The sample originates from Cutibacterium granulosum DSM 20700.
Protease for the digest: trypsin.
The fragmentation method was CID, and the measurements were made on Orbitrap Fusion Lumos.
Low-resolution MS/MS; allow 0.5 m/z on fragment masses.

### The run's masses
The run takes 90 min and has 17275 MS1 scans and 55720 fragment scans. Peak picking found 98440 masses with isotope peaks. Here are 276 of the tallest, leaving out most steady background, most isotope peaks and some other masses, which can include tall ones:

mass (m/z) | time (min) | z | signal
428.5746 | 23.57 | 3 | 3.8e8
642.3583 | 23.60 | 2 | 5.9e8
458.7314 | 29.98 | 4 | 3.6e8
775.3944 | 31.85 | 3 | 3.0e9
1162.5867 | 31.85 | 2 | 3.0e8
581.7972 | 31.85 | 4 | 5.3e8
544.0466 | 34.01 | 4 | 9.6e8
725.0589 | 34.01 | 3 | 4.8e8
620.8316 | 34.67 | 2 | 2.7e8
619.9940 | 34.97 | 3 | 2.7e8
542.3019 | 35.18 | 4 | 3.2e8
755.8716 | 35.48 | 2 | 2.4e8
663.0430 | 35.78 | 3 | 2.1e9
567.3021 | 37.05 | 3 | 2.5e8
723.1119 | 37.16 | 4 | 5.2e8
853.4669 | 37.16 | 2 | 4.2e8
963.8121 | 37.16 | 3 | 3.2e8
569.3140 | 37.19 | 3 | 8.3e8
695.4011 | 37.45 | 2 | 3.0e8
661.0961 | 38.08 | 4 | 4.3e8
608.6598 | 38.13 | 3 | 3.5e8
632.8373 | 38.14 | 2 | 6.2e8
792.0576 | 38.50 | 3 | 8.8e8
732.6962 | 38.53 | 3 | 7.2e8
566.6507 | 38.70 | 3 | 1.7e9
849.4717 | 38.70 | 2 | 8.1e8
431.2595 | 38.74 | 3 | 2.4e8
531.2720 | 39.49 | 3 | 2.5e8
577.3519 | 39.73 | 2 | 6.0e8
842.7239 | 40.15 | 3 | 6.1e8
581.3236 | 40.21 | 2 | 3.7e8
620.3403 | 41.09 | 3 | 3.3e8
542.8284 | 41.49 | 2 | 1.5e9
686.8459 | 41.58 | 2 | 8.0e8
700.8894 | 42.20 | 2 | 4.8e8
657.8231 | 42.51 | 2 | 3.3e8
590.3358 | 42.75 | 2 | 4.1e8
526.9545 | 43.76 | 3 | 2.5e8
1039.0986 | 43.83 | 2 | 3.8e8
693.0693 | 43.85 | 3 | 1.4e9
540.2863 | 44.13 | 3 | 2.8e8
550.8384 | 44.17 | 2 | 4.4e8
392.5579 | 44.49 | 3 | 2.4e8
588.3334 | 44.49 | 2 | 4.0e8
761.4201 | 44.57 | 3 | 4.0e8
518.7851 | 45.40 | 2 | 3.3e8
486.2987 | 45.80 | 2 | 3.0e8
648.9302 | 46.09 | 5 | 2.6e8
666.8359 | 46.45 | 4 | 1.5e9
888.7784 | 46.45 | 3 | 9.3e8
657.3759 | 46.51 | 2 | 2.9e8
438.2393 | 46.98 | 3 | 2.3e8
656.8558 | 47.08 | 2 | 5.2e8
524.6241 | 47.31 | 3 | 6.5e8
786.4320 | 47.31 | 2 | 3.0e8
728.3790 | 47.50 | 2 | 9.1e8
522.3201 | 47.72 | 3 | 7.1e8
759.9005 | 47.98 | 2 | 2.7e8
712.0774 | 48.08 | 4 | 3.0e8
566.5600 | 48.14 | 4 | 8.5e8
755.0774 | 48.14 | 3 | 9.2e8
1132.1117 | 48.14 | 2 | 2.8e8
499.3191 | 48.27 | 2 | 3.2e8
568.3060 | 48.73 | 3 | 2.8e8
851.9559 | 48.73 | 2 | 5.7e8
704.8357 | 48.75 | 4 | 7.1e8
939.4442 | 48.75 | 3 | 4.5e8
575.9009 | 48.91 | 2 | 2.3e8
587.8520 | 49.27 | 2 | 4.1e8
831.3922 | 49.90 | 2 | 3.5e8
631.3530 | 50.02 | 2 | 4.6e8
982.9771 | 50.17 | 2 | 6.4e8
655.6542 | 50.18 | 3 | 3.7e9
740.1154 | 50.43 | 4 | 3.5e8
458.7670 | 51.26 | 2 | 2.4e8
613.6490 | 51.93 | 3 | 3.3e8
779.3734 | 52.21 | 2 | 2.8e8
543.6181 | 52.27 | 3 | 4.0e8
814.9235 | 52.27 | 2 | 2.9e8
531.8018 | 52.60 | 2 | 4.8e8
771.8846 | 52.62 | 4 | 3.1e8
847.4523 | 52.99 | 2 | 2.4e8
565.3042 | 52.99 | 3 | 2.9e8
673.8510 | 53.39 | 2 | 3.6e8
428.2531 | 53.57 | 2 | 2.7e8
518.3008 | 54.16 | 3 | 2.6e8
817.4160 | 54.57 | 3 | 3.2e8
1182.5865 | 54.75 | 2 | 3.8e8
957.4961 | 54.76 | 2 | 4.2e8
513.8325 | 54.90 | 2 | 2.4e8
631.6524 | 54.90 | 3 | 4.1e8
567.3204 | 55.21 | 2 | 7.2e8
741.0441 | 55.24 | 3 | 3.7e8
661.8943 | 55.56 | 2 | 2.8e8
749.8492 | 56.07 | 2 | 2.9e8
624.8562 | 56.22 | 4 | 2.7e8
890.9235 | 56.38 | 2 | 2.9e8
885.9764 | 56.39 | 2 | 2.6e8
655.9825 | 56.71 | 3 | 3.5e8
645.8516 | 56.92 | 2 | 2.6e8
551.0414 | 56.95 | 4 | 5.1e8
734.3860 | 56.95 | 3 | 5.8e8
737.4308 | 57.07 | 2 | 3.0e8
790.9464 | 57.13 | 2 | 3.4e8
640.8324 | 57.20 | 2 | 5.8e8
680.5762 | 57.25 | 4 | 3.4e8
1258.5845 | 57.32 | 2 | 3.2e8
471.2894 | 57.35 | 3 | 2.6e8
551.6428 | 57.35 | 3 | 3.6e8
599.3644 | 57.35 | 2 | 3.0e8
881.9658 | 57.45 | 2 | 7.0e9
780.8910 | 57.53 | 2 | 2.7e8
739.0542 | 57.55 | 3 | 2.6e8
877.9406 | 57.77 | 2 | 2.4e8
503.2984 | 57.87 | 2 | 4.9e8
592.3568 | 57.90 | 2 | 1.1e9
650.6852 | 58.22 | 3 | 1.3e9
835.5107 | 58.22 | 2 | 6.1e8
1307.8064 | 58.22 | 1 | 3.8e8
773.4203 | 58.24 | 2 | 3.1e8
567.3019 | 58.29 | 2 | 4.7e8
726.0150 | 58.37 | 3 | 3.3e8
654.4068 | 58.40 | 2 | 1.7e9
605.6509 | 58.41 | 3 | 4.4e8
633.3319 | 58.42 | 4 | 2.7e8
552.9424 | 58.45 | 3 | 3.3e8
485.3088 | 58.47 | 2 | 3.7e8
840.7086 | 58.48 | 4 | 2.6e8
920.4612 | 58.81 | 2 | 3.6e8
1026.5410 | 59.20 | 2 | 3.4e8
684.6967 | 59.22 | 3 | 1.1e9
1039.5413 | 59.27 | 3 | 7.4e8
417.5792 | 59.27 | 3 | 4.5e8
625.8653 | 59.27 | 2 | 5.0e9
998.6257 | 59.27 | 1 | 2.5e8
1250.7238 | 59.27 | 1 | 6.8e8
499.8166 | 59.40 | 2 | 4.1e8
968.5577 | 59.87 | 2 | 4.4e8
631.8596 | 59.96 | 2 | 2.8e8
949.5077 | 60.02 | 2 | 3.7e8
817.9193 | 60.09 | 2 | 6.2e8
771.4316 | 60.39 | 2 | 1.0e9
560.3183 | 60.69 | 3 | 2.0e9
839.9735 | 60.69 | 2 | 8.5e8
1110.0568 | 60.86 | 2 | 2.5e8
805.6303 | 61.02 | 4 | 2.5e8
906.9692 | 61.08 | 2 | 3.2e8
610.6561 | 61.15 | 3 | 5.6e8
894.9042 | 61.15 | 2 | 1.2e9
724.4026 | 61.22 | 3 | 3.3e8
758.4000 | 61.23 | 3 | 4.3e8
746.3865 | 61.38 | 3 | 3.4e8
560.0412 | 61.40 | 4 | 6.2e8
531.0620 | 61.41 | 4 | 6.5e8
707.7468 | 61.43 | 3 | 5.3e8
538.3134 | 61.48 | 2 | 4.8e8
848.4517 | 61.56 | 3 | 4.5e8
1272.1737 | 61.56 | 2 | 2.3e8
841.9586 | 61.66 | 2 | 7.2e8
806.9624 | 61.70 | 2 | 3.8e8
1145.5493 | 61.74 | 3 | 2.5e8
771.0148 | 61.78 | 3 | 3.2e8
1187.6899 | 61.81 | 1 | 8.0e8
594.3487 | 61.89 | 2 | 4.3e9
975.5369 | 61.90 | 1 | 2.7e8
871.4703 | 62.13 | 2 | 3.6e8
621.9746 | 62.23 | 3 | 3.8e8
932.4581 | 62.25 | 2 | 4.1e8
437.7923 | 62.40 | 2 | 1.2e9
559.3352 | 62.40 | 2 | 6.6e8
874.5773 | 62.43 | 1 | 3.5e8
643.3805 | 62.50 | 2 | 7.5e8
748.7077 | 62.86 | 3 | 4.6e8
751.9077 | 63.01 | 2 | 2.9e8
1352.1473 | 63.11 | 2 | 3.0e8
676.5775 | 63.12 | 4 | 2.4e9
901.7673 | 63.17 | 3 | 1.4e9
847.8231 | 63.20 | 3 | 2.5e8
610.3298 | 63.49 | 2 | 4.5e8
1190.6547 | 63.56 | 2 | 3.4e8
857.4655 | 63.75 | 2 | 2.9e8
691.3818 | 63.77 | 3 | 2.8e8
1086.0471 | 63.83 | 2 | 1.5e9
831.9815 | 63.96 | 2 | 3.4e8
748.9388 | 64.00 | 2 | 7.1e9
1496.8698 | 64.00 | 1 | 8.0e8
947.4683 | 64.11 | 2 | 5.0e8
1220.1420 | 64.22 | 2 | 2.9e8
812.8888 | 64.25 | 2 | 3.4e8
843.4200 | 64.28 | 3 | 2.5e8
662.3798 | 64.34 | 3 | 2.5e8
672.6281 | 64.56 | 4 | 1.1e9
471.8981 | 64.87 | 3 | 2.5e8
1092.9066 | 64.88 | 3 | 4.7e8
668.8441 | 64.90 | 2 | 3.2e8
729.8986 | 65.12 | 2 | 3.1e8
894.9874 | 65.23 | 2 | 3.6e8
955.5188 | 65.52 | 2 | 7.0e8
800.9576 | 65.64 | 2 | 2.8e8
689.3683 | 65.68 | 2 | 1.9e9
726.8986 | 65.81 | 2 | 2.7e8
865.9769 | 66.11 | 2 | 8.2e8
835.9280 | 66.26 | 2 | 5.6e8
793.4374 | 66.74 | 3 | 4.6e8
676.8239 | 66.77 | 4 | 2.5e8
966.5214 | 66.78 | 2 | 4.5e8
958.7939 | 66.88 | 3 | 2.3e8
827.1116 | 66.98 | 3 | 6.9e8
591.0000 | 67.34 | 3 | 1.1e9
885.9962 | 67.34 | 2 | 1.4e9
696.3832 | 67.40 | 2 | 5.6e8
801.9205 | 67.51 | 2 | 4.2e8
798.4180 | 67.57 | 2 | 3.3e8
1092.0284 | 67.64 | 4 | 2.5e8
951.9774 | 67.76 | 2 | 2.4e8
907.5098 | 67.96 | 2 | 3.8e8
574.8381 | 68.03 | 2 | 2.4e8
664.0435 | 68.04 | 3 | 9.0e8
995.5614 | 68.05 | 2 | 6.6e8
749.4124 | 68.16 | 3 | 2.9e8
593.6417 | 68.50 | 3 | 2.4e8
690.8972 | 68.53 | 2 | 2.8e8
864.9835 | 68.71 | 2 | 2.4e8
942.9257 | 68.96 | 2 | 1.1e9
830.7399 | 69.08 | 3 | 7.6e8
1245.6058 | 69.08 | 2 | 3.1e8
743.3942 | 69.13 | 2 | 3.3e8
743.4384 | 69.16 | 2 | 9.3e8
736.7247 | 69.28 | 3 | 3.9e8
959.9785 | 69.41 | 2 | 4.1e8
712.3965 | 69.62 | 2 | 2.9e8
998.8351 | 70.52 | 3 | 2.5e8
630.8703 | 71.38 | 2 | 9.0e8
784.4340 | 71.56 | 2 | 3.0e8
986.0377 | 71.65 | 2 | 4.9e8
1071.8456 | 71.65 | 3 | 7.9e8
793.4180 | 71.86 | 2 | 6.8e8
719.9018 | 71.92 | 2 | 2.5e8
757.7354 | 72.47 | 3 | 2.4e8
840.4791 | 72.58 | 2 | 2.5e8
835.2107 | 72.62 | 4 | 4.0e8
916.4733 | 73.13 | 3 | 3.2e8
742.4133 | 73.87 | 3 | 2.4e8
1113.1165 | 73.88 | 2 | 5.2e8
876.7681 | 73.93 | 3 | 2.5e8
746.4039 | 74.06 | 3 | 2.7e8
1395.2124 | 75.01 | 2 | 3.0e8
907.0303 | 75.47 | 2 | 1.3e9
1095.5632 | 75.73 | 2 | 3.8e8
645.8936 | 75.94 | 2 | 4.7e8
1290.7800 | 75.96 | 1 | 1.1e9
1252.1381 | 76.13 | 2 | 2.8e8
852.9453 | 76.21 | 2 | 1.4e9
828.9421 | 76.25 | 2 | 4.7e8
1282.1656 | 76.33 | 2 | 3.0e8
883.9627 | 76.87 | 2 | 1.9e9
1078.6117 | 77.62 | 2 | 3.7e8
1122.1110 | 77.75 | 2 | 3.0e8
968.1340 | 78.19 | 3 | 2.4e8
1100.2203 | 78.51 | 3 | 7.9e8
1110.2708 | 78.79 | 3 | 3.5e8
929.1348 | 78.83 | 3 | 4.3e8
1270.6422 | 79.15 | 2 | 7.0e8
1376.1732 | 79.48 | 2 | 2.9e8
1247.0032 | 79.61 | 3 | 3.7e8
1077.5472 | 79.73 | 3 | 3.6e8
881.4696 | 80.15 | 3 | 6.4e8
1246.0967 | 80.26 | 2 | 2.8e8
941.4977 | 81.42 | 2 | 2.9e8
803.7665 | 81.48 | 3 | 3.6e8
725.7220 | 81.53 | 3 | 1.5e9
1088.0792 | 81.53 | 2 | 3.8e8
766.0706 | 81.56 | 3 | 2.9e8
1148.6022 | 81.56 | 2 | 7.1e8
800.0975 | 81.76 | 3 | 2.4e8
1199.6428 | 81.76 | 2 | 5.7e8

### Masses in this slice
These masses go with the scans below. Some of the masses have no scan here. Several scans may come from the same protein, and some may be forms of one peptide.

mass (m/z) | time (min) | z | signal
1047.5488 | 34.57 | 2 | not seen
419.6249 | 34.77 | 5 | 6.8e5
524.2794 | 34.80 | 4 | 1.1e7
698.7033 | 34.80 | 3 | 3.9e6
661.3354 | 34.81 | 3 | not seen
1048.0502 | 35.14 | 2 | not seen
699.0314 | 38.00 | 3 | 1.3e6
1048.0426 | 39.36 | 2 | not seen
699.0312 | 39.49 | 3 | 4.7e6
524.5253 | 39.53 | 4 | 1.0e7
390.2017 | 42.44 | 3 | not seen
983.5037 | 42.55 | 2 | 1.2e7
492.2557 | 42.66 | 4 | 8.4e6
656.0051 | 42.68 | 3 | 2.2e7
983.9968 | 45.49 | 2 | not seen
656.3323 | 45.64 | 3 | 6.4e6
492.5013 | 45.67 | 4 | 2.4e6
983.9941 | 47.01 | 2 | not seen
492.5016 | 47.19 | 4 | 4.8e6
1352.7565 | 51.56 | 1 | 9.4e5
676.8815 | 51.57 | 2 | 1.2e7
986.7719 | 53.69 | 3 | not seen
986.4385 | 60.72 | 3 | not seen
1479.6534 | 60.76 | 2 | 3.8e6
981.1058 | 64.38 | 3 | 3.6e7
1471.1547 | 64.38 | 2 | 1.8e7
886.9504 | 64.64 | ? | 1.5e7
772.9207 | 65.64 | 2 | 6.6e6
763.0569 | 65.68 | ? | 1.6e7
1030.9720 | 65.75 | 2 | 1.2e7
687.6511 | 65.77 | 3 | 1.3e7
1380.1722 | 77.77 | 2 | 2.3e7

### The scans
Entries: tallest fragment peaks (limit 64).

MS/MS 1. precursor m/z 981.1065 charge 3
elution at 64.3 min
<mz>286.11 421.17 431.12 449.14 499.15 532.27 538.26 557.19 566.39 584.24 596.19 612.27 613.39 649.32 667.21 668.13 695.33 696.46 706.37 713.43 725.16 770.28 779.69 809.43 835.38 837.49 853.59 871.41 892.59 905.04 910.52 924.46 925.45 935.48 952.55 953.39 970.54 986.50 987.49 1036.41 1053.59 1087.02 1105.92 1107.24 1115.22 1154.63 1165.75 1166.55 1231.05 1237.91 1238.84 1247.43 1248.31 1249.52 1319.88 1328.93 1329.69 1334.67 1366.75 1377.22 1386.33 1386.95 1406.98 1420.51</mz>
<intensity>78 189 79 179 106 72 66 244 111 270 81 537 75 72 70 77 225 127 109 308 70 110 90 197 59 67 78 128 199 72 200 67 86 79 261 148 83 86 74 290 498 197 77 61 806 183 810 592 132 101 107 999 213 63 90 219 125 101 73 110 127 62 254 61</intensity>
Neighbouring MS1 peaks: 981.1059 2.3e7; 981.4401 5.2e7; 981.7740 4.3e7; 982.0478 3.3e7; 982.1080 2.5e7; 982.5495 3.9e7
Peak labels:
649.32  y7
706.37  y8 +G
837.49  y9 +M
924.46  y10 +S
1053.59  y11 +E
1334.67  y14 +SGH
668.13  y14^2
905.04  y18^2
986.50  y19^2 +Y
1115.22  y22^2 +GTV
1165.75  y23^2 +T
1328.93  y25^2 +YY
1386.33  y26^2 +D
286.11  b3 +GLD
449.14  b4 +Y
612.27  b5 +Y
713.43  b6 +T
770.28  b7 +G
871.41  b8 +T
970.54  b9 +V
1105.92  y22-H2O^2
1377.22  y26-H2O^2
431.12  b4-H2O
695.33  b6-H2O
952.55  b9-H2O
1231.05  b23-H2O^2
421.17  a4
584.24  a5
1036.41  y11-NH3 or y20^2
1247.43  y13 or y24^2
613.39  b5 iso1
696.46  b6-H2O iso1
953.39  b9-H2O iso1
Match: GLDYYTGTVYETMLSGHESMGSVSSGGR, 0.99
From: Histidine--tRNA ligase (L860_04225, A0A9X5LV86)

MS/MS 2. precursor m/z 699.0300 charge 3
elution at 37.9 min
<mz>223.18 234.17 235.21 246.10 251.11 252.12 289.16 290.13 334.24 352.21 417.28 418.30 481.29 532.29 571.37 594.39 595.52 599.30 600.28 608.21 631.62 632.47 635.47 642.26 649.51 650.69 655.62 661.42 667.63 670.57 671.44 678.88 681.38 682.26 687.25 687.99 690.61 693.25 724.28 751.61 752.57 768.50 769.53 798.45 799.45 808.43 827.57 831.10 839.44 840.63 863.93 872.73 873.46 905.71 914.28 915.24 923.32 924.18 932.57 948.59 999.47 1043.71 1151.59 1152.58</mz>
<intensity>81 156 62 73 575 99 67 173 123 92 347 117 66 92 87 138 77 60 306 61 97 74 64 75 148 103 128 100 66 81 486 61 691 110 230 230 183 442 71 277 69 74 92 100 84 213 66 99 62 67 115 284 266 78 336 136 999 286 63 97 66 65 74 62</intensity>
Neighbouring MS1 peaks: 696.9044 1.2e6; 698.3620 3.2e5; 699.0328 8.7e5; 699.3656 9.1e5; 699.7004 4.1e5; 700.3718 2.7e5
Peak labels:
417.28  y3 +NRK
532.29  y4 +N[Deamidated]
768.50  y6 +HV
649.51  y11^2
751.61  y13^2 +GF
872.73  y15^2 +EL
923.32  y16^2 +T
661.42  y17^3 +H
251.11  b2 +LH
352.21  b3 +T
481.29  b4 +E
594.39  b5 +L
798.45  b7 +GF
334.24  b3-H2O
831.10  b15-H2O^2
223.18  a2
655.62  b12-H2O^2 or y17-H2O^3
693.25  prec-H2O^3
418.30  y3 iso1
Match: LHTELGFPTVTMHVN[Deamidated]NRK, 0.70; or LHTELGFPTVTMHVNN[Deamidated]RK, 0.25
From: Histidine--tRNA ligase (L860_04225, A0A9X5LV86)

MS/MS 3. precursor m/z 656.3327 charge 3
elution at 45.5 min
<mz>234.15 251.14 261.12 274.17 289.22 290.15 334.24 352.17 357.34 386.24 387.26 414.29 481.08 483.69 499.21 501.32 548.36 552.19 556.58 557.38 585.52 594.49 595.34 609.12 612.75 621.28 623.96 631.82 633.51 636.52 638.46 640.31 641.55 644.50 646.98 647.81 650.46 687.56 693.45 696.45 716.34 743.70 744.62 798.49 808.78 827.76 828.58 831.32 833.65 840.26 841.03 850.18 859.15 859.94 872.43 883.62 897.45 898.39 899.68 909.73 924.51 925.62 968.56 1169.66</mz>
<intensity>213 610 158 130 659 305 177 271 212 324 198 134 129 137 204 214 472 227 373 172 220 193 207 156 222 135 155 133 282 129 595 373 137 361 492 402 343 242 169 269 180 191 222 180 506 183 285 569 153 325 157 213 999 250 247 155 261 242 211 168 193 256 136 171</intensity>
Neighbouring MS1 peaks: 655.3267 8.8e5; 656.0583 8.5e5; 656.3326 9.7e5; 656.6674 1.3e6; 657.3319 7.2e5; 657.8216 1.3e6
Peak labels:
289.22  y2 +NR
640.31  y5 +HVN[Deamidated]
872.43  y7 +TM
1169.66  y10 +PTV
585.52  y10^2
687.56  y12^2 +GF
808.78  y14^2 +EL
859.15  y15^2 +T
251.14  b2 +LH
352.17  b3 +T
798.49  b7
499.21  b9^2 +PT
548.36  b10^2 +V
840.26  b15^2
334.24  b3-H2O
386.24  y6^2 or y3-H2O
650.46  prec-H2O^3
Match: LHTELGFPTVTMHVN[Deamidated]NR, 0.90; or LHTELGFPTVTMHVNN[Deamidated]R, 0.05
From: Histidine--tRNA ligase (L860_04225, A0A9X5LV86)

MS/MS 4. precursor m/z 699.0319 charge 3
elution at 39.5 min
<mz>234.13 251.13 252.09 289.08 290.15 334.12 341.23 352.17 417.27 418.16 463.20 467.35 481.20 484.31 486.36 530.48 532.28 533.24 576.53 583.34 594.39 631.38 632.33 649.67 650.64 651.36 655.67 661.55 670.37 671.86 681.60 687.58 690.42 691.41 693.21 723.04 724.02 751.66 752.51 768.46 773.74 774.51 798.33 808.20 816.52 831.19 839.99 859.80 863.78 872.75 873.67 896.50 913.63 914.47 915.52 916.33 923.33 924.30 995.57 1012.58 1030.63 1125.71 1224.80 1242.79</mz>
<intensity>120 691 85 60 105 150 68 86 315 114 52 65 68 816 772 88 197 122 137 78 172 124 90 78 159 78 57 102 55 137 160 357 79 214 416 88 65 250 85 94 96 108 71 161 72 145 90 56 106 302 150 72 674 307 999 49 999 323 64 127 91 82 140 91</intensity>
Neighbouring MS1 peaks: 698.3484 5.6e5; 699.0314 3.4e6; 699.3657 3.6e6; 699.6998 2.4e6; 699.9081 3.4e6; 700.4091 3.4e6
Relative to scan 3, the neutral mass is about 128.10 Da heavier. Recurring here: that scan's b2, b3, b7 and b15^2. Moved by the same mass, divided by the ion's charge: scan 3's y2 to 417.27 (y3 here), y5 to 768.46 (y6 here), y10^2 to 649.67 (y11^2 here), y12^2 to 751.66 (y13^2 here), y14^2 to 872.75 (y15^2 here).
Peak labels:
417.27  y3 +NRK
532.28  y4 +N[Deamidated]
631.38  y5 +V
768.46  y6 +H
649.67  y11^2
723.04  y12^2 +F
751.66  y13^2 +G
808.20  y14^2 +L
872.75  y15^2 +E
923.33  y16^2 +T
661.55  y17^3 +H
251.13  b2 +LH
352.17  b3 +T
481.20  b4 +E
594.39  b5 +L
651.36  b6 +G
798.33  b7 +F
839.99  b15^2
650.64  b17^3 +NR
334.12  b3-H2O
463.20  b4-H2O
831.19  b15-H2O^2
693.21  prec-H2O^3
418.16  y3 iso1
Match: LHTELGFPTVTMHVN[Deamidated]NRK, 0.85; or LHTELGFPTVTMHVNN[Deamidated]RK, 0.10
From: Histidine--tRNA ligase (L860_04225, A0A9X5LV86)

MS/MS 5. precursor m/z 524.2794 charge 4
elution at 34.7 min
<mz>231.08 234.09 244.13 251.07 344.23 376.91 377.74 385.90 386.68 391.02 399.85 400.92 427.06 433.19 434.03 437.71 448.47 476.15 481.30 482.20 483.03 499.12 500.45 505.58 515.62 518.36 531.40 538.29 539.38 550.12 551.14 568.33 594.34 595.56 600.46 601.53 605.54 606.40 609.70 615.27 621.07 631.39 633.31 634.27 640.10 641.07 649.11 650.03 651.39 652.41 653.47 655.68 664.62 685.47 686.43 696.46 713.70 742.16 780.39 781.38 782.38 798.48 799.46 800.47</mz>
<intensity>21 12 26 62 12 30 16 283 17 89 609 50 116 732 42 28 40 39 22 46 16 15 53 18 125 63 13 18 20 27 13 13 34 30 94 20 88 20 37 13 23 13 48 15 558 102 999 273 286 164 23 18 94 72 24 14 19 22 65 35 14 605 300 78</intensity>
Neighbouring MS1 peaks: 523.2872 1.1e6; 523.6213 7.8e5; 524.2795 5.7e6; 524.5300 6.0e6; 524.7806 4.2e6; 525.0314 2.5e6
Compared with scan 4, this peptide measures about 0.99 Da lighter. Shared peaks include scan 4's b2, b4, b5, b6 and b7.
Peak labels:
550.12  y9^2
600.46  y10^2 +T
649.11  y11^2 +P
433.19  y11^3
251.07  b2 +LH
481.30  b4 +TE
594.34  b5 +L
651.39  b6 +G
798.48  b7 +F
399.85  b7^2
664.62  b12^2
640.10  y11-H2O^2
780.39  b7-H2O
781.38  b7-H2O iso1
799.46  b7 iso1
Match: LHTELGFPTVTMHVNNRK, 0.99
From: Histidine--tRNA ligase (L860_04225, A0A9X5LV86)

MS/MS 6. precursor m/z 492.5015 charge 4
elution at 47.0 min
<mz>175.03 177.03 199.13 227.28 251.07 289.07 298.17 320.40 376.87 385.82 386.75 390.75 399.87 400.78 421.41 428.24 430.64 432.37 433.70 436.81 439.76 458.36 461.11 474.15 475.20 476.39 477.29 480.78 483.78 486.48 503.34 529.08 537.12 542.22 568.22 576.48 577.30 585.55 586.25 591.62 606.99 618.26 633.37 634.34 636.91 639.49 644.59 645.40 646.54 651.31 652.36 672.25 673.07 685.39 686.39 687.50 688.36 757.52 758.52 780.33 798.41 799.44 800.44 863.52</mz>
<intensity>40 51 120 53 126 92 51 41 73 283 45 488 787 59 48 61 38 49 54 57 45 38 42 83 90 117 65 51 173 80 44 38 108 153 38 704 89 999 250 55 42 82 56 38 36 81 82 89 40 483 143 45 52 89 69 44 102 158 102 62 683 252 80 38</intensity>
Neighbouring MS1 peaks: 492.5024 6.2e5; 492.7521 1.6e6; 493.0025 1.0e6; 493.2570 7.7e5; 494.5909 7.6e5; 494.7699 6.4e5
Same neutral mass as scan 3, in a different charge state, but 2 min later. Shared peaks include that scan's b2, b7, y2 and y10^2.
Peak labels:
175.03  y1 +R
289.07  y2 +N
503.34  y4 +VN[Deamidated]
486.48  y8^2
537.12  y9^2 +T
585.55  y10^2 +P
390.75  y10^3
251.07  b2 +LH
651.31  b6
798.41  b7 +F
399.87  b7^2
633.37  b6-H2O
780.33  b7-H2O
652.36  b6 iso1
799.44  b7 iso1
Match: LHTELGFPTVTMHVN[Deamidated]NR, 0.60; or LHTELGFPTVTMHVNN[Deamidated]R, 0.30
From: Histidine--tRNA ligase (L860_04225, A0A9X5LV86)

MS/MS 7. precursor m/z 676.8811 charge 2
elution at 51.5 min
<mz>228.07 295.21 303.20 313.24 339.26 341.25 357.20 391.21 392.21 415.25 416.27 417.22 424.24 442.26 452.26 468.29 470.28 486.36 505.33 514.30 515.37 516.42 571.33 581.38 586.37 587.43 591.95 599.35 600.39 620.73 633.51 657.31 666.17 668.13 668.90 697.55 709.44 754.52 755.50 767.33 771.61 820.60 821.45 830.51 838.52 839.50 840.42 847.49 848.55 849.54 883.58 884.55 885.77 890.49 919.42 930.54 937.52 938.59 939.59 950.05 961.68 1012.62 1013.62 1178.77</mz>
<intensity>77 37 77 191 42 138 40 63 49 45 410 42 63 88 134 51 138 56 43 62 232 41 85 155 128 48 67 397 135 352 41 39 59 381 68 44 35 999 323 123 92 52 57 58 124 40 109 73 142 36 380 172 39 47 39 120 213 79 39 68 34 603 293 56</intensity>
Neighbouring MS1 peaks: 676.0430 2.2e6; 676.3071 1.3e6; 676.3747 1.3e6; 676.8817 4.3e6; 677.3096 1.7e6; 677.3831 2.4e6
Peak labels:
303.20  y2 +QR
416.27  y3 +L
515.37  y4 +V
586.37  y5 +A
754.52  y7 +PA
883.58  y8 +E
1012.62  y9 +E
591.95  y11^2 +GI
228.07  b3 +GLG
341.25  b4 +I
470.28  b5 +E
599.35  b6 +E
767.33  b8 +PA
838.52  b9 +A
937.52  b10 +V
1178.77  b12 +LQ
452.26  b5-H2O
581.38  b6-H2O
820.60  b9-H2O
313.24  a4
571.33  a6
442.26  a5 or y8^2
668.13  prec-H2O^2
417.22  y3 iso1
516.42  y4 iso1
587.43  y5 iso1
600.39  b6 iso1
755.50  y7 iso1
839.50  b9 iso1
884.55  y8 iso1
938.59  b10 iso1
1013.62  y9 iso1
Match: GLGIEEPAAVLQR, 0.99
From: Histidine--tRNA ligase (L860_04225, A0A9X5LV86)

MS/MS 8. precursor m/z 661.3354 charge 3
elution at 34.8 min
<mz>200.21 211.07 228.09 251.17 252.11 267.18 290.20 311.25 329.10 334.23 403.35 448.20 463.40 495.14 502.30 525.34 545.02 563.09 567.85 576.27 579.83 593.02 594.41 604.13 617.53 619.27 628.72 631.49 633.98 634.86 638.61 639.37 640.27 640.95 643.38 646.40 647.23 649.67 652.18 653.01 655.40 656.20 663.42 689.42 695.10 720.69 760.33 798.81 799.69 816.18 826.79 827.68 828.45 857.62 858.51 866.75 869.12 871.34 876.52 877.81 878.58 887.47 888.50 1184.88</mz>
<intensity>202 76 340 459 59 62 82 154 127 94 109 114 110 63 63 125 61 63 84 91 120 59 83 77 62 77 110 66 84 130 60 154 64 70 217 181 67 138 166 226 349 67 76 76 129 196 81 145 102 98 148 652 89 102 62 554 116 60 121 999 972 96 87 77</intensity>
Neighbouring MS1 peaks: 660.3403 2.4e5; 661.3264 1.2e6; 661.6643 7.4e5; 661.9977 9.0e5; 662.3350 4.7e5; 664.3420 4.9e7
Against scan 3, this peptide measures about 15.01 Da heavier. Recurring here: that scan's b2. Moved by the same mass, divided by the ion's charge: scan 3's y7 to 887.47, y10^2 to 593.02, y12^2 to 695.10, y14^2 to 816.18, y15^2 to 866.75.
Peak labels:
403.35  y3 +NNR
502.30  y4 +V
639.37  y5 +H
887.47  y7 +TM[Oxidation]
593.02  y10^2 +PTV
695.10  y12^2 +GF
816.18  y14^2 +EL
866.75  y15^2 +T
251.17  b2 +LH
594.41  b5 +TEL
448.20  b8^2 +GFP
857.62  y15-H2O^2
334.23  b3-H2O
576.27  b5-H2O
663.42  b12-H2O^2
655.40  prec-H2O^3
640.27  y5 iso1
Match: LHTELGFPTVTM[Oxidation]HVNNR, 0.99
From: Histidine--tRNA ligase (L860_04225, A0A9X5LV86)

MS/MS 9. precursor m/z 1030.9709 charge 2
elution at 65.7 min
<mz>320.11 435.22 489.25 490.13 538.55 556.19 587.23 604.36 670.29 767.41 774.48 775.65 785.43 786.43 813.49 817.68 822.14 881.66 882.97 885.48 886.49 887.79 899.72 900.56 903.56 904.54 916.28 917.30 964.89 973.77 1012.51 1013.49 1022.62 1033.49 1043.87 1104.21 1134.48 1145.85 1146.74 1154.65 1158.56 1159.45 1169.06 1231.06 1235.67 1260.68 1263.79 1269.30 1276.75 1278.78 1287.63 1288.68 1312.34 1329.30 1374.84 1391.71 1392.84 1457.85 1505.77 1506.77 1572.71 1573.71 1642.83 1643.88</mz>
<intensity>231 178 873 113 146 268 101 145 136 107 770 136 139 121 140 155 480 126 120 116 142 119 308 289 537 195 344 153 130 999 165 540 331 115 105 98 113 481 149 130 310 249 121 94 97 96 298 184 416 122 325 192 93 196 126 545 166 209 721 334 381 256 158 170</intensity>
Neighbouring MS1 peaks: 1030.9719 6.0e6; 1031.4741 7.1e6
Peak labels:
489.25  y4
604.36  y5 +D
774.48  y7 +GL
903.56  y8 +E
1145.85  y10 +LE
1276.75  y11 +M
1391.71  y12 +D
1505.77  y13 +N
1642.83  y14 +H
822.14  y14^2
973.77  y17^2 +FGV
320.11  b3 +DFG
556.19  b5 +VH
670.29  b6 +N
785.43  b7 +D
916.28  b8 +M
1158.56  b10 +LE
1287.63  b11 +E
1457.85  b13 +GL
1572.71  b14 +D
885.48  y8-H2O
886.49  y8-NH3
767.41  b7-H2O
1012.51  b9-NH3
490.13  y4 iso1
775.65  y7 iso1
904.54  y8 iso1
917.30  b8 iso1
1146.74  y10 iso1
1159.45  b10 iso1
1288.68  b11 iso1
1392.84  y12 iso1
1506.77  y13 iso1
1573.71  b14 iso1
1643.88  y14 iso1
Match: DFGVHNDMLEEGLDSLNR, 0.99
From: Histidine--tRNA ligase (L860_04225, A0A9X5LV86)

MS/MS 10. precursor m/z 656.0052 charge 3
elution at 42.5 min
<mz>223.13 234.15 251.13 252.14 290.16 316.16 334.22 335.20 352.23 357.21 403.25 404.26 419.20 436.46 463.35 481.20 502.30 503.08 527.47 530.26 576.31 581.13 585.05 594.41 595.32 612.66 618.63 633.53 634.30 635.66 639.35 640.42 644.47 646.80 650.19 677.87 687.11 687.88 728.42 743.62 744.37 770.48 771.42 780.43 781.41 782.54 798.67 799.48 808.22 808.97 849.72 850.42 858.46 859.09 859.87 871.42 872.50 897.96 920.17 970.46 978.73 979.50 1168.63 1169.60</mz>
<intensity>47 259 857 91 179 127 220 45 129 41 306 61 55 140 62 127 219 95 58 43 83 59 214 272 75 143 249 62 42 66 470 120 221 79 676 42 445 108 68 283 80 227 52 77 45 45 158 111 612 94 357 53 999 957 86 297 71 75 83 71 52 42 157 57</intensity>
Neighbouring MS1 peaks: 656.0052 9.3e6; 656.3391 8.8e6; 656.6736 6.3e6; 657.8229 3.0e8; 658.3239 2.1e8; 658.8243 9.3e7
Compared with scan 3, this peptide measures about 0.98 Da lighter. The peaks in common include that scan's b2, b3, y10^2 and y12^2.
Peak labels:
403.25  y3 +NNR
502.30  y4 +V
639.35  y5 +H
871.42  y7 +TM
436.46  y7^2
970.46  y8 +V
1168.63  y10 +PT
585.05  y10^2
687.11  y12^2 +GF
743.62  y13^2 +L
808.22  y14^2 +E
858.46  y15^2 +T
618.63  y16^3 +H
251.13  b2 +LH
352.23  b3 +T
481.20  b4 +E
594.41  b5 +L
527.47  y9-H2O^2
677.87  y12-H2O^2
334.22  b3-H2O
463.35  b4-H2O
780.43  b7-H2O
223.13  a2
770.48  y6 or a7
650.19  prec-H2O^3
404.26  y3 iso1
595.32  b5 iso1
640.42  y5 iso1
781.41  b7-H2O iso1
872.50  y7 iso1
1169.60  y10 iso1
Match: LHTELGFPTVTMHVNNR, 0.99
From: Histidine--tRNA ligase (L860_04225, A0A9X5LV86)

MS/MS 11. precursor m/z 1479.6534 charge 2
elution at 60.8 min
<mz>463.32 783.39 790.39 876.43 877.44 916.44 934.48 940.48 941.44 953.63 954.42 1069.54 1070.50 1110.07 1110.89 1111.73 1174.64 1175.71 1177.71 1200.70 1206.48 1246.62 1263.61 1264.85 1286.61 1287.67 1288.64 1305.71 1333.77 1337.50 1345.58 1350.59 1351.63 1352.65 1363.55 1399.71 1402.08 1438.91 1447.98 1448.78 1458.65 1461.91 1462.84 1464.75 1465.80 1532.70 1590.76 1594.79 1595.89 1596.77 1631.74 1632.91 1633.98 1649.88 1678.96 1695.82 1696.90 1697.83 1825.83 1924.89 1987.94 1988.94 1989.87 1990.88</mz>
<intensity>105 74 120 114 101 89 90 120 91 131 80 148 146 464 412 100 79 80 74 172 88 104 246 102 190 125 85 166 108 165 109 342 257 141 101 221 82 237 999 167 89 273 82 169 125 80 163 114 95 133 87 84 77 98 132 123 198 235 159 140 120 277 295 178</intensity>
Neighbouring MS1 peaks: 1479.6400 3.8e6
Peak labels:
463.32  y5
940.48  y10
1069.54  y11 +E
1206.48  y12 +H
1263.61  y13 +G
1350.59  y14 +S
1594.79  y16 +ML
1695.82  y17 +T
1987.94  y19 +YE
1363.55  b12
1345.58  b12-H2O
941.44  y10 iso1
1351.63  y14 iso1
1595.89  y16 iso1
Match: GLDYYTGTVYETMLSGHESM[Oxidation]GSVSSGGR picked at isotope +1, 0.90
From: Histidine--tRNA ligase (L860_04225, A0A9X5LV86)

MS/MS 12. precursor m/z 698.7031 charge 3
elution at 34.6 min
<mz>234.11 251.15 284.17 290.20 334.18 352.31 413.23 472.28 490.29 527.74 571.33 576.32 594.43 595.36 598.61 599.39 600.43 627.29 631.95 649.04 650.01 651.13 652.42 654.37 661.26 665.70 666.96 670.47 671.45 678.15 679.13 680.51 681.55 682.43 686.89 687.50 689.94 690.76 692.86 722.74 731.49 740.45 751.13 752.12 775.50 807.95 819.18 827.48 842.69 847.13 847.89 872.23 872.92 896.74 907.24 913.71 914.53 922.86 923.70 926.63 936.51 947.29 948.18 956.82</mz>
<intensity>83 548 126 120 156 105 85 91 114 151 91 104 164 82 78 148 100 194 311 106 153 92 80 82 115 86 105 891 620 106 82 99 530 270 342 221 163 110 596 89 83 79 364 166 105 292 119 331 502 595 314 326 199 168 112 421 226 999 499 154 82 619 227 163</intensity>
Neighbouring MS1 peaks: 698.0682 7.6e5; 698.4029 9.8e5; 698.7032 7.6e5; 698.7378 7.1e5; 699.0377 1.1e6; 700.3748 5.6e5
The same neutral mass as scan 5, in a different charge state and at about the same time. Recurring here: scan 5's b2, b5 and y11^2.
Peak labels:
649.04  y11^2
722.74  y12^2 +F
751.13  y13^2 +G
872.23  y15^2 +EL
922.86  y16^2 +T
661.26  y17^3 +H
251.15  b2 +LH
352.31  b3 +T
594.43  b5 +EL
598.61  b11^2
896.74  b16^2
334.18  b3-H2O
576.32  b5-H2O
692.86  prec-H2O^3
595.36  b5 iso1
Match: LHTELGFPTVTMHVNNRK, 0.90
From: Histidine--tRNA ligase (L860_04225, A0A9X5LV86)

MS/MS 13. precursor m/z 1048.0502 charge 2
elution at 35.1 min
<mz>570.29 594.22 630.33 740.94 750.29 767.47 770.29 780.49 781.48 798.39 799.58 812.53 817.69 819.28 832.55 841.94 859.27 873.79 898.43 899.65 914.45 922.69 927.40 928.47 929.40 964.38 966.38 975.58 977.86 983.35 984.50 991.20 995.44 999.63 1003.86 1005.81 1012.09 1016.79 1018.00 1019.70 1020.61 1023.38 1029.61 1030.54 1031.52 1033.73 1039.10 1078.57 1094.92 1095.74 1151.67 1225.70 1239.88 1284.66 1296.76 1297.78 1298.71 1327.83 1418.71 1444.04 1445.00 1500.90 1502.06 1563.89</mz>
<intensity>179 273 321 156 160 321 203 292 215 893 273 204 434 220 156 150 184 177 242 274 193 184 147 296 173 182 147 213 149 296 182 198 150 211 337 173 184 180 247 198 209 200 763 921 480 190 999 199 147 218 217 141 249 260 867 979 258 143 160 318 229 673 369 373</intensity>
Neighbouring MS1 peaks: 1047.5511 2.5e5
Peak labels:
630.33  y5
767.47  y6 +H
898.43  y7 +M
999.63  y8 +T
1296.76  y11 +PTV
1444.04  y12 +F
1500.90  y13 +G
922.69  y16^2 +TEL
991.20  y17^2 +H
594.22  b5
798.39  b7 +GF
1095.74  b10 +PTV
1327.83  b12 +TM
1563.89  b14 +HV
780.49  b7-H2O
799.58  b7 iso1
1445.00  y12 iso1
1502.06  y13 iso1
Match: LHTELGFPTVTMHVNNRK picked at isotope +1, 0.99
From: Histidine--tRNA ligase (L860_04225, A0A9X5LV86)

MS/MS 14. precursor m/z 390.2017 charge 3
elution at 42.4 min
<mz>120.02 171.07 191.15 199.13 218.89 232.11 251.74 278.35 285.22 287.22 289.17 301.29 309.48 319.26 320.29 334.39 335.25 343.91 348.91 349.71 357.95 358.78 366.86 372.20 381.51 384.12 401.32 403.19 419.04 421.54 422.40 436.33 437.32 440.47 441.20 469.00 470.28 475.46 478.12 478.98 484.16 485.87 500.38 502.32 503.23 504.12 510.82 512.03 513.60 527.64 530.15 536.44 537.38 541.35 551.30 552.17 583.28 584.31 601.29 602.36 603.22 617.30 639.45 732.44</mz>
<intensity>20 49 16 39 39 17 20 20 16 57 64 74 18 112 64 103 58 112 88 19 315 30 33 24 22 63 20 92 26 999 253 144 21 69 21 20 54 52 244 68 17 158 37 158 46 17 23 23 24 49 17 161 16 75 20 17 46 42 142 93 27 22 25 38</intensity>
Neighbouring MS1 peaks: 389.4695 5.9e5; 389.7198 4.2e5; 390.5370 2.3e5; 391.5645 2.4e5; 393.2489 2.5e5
Relative to scan 10, this peptide measures about 797.41 Da lighter. Shared peaks include scan 10's y3, y4, y5 and y7^2.
Peak labels:
289.17  y2 +NR
403.19  y3 +N
502.32  y4 +V
639.45  y5 +H
436.33  y7^2 +TM
485.87  y8^2 +V
536.44  y9^2 +T
357.95  y9^3
199.13  b2 +PT
334.39  b6^2
171.07  a2
503.23  y4 iso1
Match: PTVTMHVNNR, 0.99
From: Histidine--tRNA ligase (L860_04225, A0A9X5LV86)

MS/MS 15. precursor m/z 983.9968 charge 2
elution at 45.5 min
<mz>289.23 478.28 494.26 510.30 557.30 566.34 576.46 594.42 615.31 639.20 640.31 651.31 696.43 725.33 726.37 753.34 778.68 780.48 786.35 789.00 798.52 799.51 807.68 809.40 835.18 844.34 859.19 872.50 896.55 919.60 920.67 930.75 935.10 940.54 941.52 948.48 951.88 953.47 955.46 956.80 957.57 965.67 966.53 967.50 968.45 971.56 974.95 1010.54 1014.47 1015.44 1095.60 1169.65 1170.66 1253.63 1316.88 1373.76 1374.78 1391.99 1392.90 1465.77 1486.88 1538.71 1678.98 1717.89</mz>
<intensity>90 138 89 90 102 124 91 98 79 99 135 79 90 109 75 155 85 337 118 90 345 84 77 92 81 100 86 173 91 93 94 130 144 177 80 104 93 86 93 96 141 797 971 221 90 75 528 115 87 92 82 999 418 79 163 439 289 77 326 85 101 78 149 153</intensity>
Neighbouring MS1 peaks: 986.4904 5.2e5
The same neutral mass as scan 3, in a different charge state and at about the same time. The peaks in common include that scan's b7, y2, y5, y7, y10 and y15^2.
Peak labels:
289.23  y2 +NR
640.31  y5 +HVN[Deamidated]
872.50  y7 +TM
971.56  y8 +V
1169.65  y10 +PT
1373.76  y12 +GF
1486.88  y13 +L
859.19  y15^2 +TE
594.42  b5
651.31  b6 +G
798.52  b7 +F
1095.60  b10 +PTV
1678.98  b15
753.34  y6-H2O
780.48  b7-H2O
566.34  a5
576.46  b5-H2O or y10-H2O^2
974.95  prec-H2O^2
799.51  b7 iso1
1170.66  y10 iso1
1374.78  y12 iso1
Match: LHTELGFPTVTMHVN[Deamidated]NR, 0.90; or LHTELGFPTVTMHVNN[Deamidated]R, 0.05
From: Histidine--tRNA ligase (L860_04225, A0A9X5LV86)

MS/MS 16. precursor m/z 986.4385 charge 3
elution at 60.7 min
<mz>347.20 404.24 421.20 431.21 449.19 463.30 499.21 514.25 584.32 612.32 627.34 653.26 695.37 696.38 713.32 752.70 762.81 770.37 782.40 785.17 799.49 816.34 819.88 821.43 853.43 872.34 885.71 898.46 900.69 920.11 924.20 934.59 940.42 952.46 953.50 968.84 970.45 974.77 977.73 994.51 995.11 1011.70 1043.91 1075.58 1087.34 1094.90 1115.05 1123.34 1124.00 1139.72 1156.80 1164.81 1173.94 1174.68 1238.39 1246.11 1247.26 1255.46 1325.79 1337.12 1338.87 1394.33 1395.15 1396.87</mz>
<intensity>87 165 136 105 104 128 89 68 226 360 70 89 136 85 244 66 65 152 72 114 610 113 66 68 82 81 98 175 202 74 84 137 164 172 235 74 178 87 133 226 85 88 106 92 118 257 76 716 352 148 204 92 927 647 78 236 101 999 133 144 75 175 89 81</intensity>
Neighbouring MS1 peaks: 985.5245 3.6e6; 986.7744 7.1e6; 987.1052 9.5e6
Relative to scan 1, the neutral mass is about 16.00 Da heavier. Shared peaks include scan 1's b4, b5, b6, b7 and b9. Shifted by that mass, divided by the ion's charge: that scan's y9 to 853.43, y10 to 940.42, y19^2 to 994.51, y22^2 to 1123.34, y23^2 to 1173.94.
Peak labels:
463.30  y5
853.43  y9
940.42  y10 +S
994.51  y19^2
1094.90  y21^2 +TV
1123.34  y22^2 +G
1173.94  y23^2 +T
1255.46  y24^2 +Y
1394.33  y26^2 +DY
449.19  b4
612.32  b5 +Y
713.32  b6 +T
770.37  b7 +G
970.45  b9 +TV
1246.11  y24-H2O^2
431.21  b4-H2O
695.37  b6-H2O
952.46  b9-H2O
421.20  a4
584.32  a5
1043.91  y20^2 or b19-H2O^2
Match: GLDYYTGTVYETMLSGHESM[Oxidation]GSVSSGGR, 0.85; or something unlisted, 0.15
From: Histidine--tRNA ligase (L860_04225, A0A9X5LV86)

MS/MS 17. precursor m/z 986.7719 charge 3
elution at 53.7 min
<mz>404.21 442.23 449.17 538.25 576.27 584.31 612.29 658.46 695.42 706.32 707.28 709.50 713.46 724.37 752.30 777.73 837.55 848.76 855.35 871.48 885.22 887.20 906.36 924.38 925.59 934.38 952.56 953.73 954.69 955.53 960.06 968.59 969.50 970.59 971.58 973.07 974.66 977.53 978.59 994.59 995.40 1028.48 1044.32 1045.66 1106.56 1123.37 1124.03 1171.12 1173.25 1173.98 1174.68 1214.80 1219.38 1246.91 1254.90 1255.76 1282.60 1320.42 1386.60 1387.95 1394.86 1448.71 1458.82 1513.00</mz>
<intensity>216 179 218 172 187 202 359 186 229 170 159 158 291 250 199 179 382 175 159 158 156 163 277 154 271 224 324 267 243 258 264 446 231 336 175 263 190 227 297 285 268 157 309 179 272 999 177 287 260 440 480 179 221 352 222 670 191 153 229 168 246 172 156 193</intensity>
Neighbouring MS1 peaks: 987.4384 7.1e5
Peak labels:
706.32  y8
837.55  y9 +M
848.76  y17^2
994.59  y19^2 +YE
1044.32  y20^2 +V
1123.37  y22^2 +GT
1173.98  y23^2 +T
449.17  b4
612.29  b5 +Y
713.46  b6 +T
871.48  b8 +GT
970.59  b9 +V
695.42  b6-H2O
724.37  y15^2 or y21-H2O^3
971.58  b9 iso1
Match: GLDYYTGTVYETM[Oxidation]LSGHESMGSVSSGGR picked at isotope +1, 0.90
From: Histidine--tRNA ligase (L860_04225, A0A9X5LV86)

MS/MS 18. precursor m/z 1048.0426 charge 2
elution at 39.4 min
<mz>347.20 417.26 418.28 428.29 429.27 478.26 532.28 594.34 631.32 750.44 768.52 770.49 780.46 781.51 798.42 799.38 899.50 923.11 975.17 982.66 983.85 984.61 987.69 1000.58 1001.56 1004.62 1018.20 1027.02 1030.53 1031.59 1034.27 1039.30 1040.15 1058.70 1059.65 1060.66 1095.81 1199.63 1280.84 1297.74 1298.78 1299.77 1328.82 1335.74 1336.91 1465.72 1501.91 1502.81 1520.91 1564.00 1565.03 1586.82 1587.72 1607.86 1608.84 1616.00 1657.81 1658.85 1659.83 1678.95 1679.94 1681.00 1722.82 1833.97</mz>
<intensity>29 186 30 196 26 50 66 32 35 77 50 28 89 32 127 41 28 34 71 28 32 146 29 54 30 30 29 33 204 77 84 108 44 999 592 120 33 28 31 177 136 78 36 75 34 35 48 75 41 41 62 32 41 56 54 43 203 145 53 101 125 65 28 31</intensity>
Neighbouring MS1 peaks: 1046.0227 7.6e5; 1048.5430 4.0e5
The same neutral mass as scan 4, in a different charge state and at about the same time. Shared peaks include that scan's b5, b7, y3, y4, y5, y6 and y16^2.
Peak labels:
417.26  y3 +NRK
532.28  y4 +N[Deamidated]
631.32  y5 +V
768.52  y6 +H
899.50  y7 +M
1000.58  y8 +T
1297.74  y11 +PTV
923.11  y16^2
594.34  b5
798.42  b7 +GF
1678.95  b15
750.44  y6-H2O
780.46  b7-H2O
770.49  a7
1039.30  prec-H2O^2
418.28  y3 iso1
781.51  b7-H2O iso1
799.38  b7 iso1
1001.56  y8 iso1
1298.78  y11 iso1
1679.94  b15 iso1
Match: LHTELGFPTVTMHVN[Deamidated]NRK, 0.75; or LHTELGFPTVTMHVNN[Deamidated]RK, 0.15; or LHTELGFPTVTMHVNNR[Deamidated]K, 0.05
From: Histidine--tRNA ligase (L860_04225, A0A9X5LV86)

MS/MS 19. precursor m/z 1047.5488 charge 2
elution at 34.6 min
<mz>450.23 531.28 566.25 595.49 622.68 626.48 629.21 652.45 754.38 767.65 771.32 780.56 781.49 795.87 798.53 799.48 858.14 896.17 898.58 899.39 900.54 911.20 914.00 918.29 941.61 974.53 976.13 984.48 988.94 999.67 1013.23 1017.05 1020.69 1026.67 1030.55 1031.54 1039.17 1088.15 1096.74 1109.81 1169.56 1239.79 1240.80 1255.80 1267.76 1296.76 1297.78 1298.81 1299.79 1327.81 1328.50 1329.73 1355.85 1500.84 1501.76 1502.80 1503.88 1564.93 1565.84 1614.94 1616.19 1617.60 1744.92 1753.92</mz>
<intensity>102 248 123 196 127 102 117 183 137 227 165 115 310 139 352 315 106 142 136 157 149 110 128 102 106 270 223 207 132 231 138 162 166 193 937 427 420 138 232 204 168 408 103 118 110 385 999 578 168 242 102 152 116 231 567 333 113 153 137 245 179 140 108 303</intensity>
Against scan 10, the neutral mass is about 128.09 Da heavier. Moved by the same mass: scan 10's y3 to 531.28 (y4 here), y5 to 767.65 (y6 here), y7 to 999.67 (y8 here), y10 to 1296.76 (y11 here).
Peak labels:
531.28  y4
767.65  y6 +HV
898.58  y7 +M
999.67  y8 +T
1296.76  y11 +PTV
1500.84  y13 +GF
798.53  b7
1327.81  b12
780.56  b7-H2O
Match: LHTELGFPTVTMHVNNRK, 0.90
From: Histidine--tRNA ligase (L860_04225, A0A9X5LV86)

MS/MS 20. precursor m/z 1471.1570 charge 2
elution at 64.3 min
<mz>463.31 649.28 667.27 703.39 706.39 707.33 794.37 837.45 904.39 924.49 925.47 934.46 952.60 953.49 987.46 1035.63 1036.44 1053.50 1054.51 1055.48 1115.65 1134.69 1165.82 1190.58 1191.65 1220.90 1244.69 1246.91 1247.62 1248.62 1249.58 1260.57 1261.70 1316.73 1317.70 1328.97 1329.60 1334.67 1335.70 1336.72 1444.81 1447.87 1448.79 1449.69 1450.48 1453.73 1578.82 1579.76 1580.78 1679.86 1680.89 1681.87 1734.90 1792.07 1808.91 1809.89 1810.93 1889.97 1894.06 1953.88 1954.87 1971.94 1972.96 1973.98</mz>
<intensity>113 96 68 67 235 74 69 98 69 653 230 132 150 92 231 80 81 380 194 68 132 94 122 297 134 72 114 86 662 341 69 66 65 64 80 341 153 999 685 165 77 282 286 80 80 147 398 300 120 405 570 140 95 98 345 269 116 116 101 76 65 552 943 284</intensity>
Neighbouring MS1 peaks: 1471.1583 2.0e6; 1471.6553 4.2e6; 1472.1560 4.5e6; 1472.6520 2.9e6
Same neutral mass as scan 1, at another charge and at about the same time. Recurring here: scan 1's y7, y8, y9, y10, y11, y14, y23^2 and y25^2.
Peak labels:
463.31  y5
649.28  y7 +SV
706.39  y8 +G
837.45  y9 +M
924.49  y10 +S
1053.50  y11 +E
1190.58  y12 +H
1247.62  y13 +G
1334.67  y14 +S
1447.87  y15 +L
1578.82  y16 +M
1679.86  y17 +T
1808.91  y18 +E
1971.94  y19 +Y
1165.82  y23^2
1328.97  y25^2 +YY
1035.63  y11-H2O
1316.73  y14-H2O
1317.70  y14-NH3
1953.88  y19-H2O
952.60  b9-H2O
1115.65  b10-H2O
1244.69  b11-H2O
1036.44  y11-NH3 or y20^2
707.33  y8 iso1
925.47  y10 iso1
953.49  b9-H2O iso1
1054.51  y11 iso1
1191.65  y12 iso1
1248.62  y13 iso1
1335.70  y14 iso1
1448.79  y15 iso1
1579.76  y16 iso1
1809.89  y18 iso1
Match: GLDYYTGTVYETMLSGHESMGSVSSGGR, 0.99
From: Histidine--tRNA ligase (L860_04225, A0A9X5LV86)

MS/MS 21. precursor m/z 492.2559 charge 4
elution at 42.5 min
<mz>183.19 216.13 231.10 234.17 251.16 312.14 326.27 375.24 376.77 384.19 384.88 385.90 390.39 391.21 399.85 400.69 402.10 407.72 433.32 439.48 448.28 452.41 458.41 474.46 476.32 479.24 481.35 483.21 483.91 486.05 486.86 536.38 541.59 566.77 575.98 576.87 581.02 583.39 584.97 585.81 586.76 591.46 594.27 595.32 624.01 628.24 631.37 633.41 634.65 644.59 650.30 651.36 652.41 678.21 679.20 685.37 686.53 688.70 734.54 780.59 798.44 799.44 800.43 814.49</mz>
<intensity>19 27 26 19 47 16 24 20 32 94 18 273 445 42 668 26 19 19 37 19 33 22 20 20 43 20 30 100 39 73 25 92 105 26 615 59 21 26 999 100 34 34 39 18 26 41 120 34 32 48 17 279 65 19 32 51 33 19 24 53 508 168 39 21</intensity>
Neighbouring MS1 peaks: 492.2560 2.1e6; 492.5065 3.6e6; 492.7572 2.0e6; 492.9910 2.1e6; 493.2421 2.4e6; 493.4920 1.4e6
The same neutral mass as scan 10, in a different charge state and at about the same time. Shared peaks include that scan's b2, b4, b5 and y10^2.
Peak labels:
385.90  y6^2
536.38  y9^2 +TVT
584.97  y10^2 +P
390.39  y10^3
251.16  b2 +LH
481.35  b4 +TE
594.27  b5 +L
651.36  b6 +G
798.44  b7 +F
399.85  b7^2
448.28  b8^2 +P
575.98  y10-H2O^2
633.41  b6-H2O
483.21  b13-H2O^3
595.32  b5 iso1
652.41  b6 iso1
799.44  b7 iso1
Match: LHTELGFPTVTMHVNNR, 0.99
From: Histidine--tRNA ligase (L860_04225, A0A9X5LV86)

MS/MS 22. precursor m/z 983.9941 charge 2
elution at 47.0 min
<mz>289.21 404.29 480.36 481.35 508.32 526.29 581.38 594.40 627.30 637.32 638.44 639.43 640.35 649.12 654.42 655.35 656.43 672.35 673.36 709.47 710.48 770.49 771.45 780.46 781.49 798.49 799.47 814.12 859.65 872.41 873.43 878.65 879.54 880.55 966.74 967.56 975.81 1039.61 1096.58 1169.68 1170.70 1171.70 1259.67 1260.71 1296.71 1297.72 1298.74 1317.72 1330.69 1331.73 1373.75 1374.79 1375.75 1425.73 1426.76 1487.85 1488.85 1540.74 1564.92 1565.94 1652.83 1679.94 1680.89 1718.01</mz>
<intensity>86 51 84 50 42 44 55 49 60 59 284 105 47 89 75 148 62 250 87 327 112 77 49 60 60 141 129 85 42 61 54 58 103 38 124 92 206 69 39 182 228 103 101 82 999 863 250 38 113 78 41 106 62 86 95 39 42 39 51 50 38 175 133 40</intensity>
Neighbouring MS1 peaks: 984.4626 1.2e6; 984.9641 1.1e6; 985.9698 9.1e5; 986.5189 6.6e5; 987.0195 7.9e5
The same neutral mass as scan 3, in a different charge state, but 2 min later. Recurring here: scan 3's b7, y2, y7 and y10.
Peak labels:
289.21  y2 +NR
404.29  y3 +N[Deamidated]
872.41  y7
1169.68  y10 +PTV
1373.75  y12 +GF
594.40  b5
798.49  b7 +GF
780.46  b7-H2O
770.49  a7
975.81  prec-NH3^2
Match: LHTELGFPTVTMHVN[Deamidated]NR, 0.80; or LHTELGFPTVTMHVNN[Deamidated]R, 0.15
From: Histidine--tRNA ligase (L860_04225, A0A9X5LV86)

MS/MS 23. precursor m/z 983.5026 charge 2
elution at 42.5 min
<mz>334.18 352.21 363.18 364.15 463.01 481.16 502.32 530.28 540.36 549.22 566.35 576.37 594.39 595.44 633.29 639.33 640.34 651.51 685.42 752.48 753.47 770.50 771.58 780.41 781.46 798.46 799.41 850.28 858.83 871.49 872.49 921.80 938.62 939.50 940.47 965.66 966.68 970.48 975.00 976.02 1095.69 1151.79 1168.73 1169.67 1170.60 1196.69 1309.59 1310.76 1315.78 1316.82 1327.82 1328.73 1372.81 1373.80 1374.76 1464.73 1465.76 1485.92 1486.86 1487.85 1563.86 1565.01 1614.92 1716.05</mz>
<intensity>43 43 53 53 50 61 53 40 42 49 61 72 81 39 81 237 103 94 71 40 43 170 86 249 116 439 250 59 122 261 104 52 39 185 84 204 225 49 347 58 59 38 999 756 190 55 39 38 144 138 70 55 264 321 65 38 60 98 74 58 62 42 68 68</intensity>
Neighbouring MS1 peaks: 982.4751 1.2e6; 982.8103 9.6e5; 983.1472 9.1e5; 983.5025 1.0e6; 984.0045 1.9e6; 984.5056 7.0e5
Same neutral mass as scan 10, at another charge and at about the same time. The peaks in common include that scan's b3, b5, y4, y5, y7, y8, y10 and y15^2.
Peak labels:
502.32  y4
639.33  y5 +H
770.50  y6 +M
871.49  y7 +T
970.48  y8 +V
1168.73  y10 +PT
1315.78  y11 +F
1372.81  y12 +G
1485.92  y13 +L
1614.92  y14 +E
1716.05  y15 +T
858.83  y15^2
352.21  b3 +LHT
594.39  b5 +EL
651.51  b6 +G
798.46  b7 +F
1095.69  b10 +PTV
1196.69  b11 +T
1327.82  b12 +M
1464.73  b13 +H
1563.86  b14 +V
752.48  y6-H2O
753.47  y6-NH3
1151.79  y10-NH3
334.18  b3-H2O
780.41  b7-H2O
566.35  a5
595.44  b5 iso1
640.34  y5 iso1
771.58  y6 iso1
781.46  b7-H2O iso1
799.41  b7 iso1
872.49  y7 iso1
1169.67  y10 iso1
1316.82  y11 iso1
1328.73  b12 iso1
1486.86  y13 iso1
1565.01  b14 iso1
Match: LHTELGFPTVTMHVNNR, 0.99
From: Histidine--tRNA ligase (L860_04225, A0A9X5LV86)

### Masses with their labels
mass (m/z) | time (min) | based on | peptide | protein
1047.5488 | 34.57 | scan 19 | LHTELGFPTVTMHVNNRK | Histidine--tRNA ligase (A0A9X5LV86)
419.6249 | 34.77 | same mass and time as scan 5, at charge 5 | LHTELGFPTVTMHVNNRK | Histidine--tRNA ligase (A0A9X5LV86)
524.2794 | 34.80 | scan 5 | LHTELGFPTVTMHVNNRK | Histidine--tRNA ligase (A0A9X5LV86)
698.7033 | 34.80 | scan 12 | LHTELGFPTVTMHVNNRK | Histidine--tRNA ligase (A0A9X5LV86)
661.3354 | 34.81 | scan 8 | LHTELGFPTVTM[Oxidation]HVNNR | Histidine--tRNA ligase (A0A9X5LV86)
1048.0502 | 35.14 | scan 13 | LHTELGFPTVTMHVNNRK picked at isotope +1 | Histidine--tRNA ligase (A0A9X5LV86)
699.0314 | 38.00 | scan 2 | LHTELGFPTVTMHVN[Deamidated]NRK (site uncertain) | Histidine--tRNA ligase (A0A9X5LV86)
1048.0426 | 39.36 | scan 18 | LHTELGFPTVTMHVN[Deamidated]NRK (site uncertain) | Histidine--tRNA ligase (A0A9X5LV86)
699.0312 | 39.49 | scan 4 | LHTELGFPTVTMHVN[Deamidated]NRK (site uncertain) | Histidine--tRNA ligase (A0A9X5LV86)
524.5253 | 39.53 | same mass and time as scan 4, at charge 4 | LHTELGFPTVTMHVN[Deamidated]NRK (site uncertain) | Histidine--tRNA ligase (A0A9X5LV86)
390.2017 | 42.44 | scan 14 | PTVTMHVNNR | Histidine--tRNA ligase (A0A9X5LV86)
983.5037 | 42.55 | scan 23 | LHTELGFPTVTMHVNNR | Histidine--tRNA ligase (A0A9X5LV86)
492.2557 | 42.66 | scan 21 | LHTELGFPTVTMHVNNR | Histidine--tRNA ligase (A0A9X5LV86)
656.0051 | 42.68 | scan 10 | LHTELGFPTVTMHVNNR | Histidine--tRNA ligase (A0A9X5LV86)
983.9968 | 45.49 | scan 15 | LHTELGFPTVTMHVN[Deamidated]NR (site uncertain) | Histidine--tRNA ligase (A0A9X5LV86)
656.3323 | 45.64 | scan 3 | LHTELGFPTVTMHVN[Deamidated]NR (site uncertain) | Histidine--tRNA ligase (A0A9X5LV86)
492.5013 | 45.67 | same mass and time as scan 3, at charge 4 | LHTELGFPTVTMHVN[Deamidated]NR (site uncertain) | Histidine--tRNA ligase (A0A9X5LV86)
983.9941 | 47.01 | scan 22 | LHTELGFPTVTMHVN[Deamidated]NR (site uncertain) | Histidine--tRNA ligase (A0A9X5LV86)
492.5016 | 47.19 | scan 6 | LHTELGFPTVTMHVN[Deamidated]NR (site uncertain) | Histidine--tRNA ligase (A0A9X5LV86)
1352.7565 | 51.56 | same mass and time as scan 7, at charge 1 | GLGIEEPAAVLQR | Histidine--tRNA ligase (A0A9X5LV86)
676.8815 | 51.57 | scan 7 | GLGIEEPAAVLQR | Histidine--tRNA ligase (A0A9X5LV86)
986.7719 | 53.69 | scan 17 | GLDYYTGTVYETM[Oxidation]LSGHESMGSVSSGGR picked at isotope +1 | Histidine--tRNA ligase (A0A9X5LV86)
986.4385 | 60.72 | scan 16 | GLDYYTGTVYETMLSGHESM[Oxidation]GSVSSGGR | Histidine--tRNA ligase (A0A9X5LV86)
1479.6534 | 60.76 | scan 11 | GLDYYTGTVYETMLSGHESM[Oxidation]GSVSSGGR picked at isotope +1 | Histidine--tRNA ligase (A0A9X5LV86)
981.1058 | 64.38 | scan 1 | GLDYYTGTVYETMLSGHESMGSVSSGGR | Histidine--tRNA ligase (A0A9X5LV86)
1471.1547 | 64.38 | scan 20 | GLDYYTGTVYETMLSGHESMGSVSSGGR | Histidine--tRNA ligase (A0A9X5LV86)
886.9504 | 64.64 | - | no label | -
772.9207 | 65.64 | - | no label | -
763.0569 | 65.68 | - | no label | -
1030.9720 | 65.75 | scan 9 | DFGVHNDMLEEGLDSLNR | Histidine--tRNA ligase (A0A9X5LV86)
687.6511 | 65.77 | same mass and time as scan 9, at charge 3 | DFGVHNDMLEEGLDSLNR | Histidine--tRNA ligase (A0A9X5LV86)
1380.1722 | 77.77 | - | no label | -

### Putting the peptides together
- Scans 1, 2, 3, 4, 5, 6, 7, 8, 9, 10, 11, 12, 13, 14, 15, 16, 17, 18, 19, 20, 21, 22 and 23: 6 peptides of Histidine--tRNA ligase (L860_04225, A0A9X5LV86). These scans cover residues 160-177, 185-197, 246-263 and 285-312 of its 454 residues.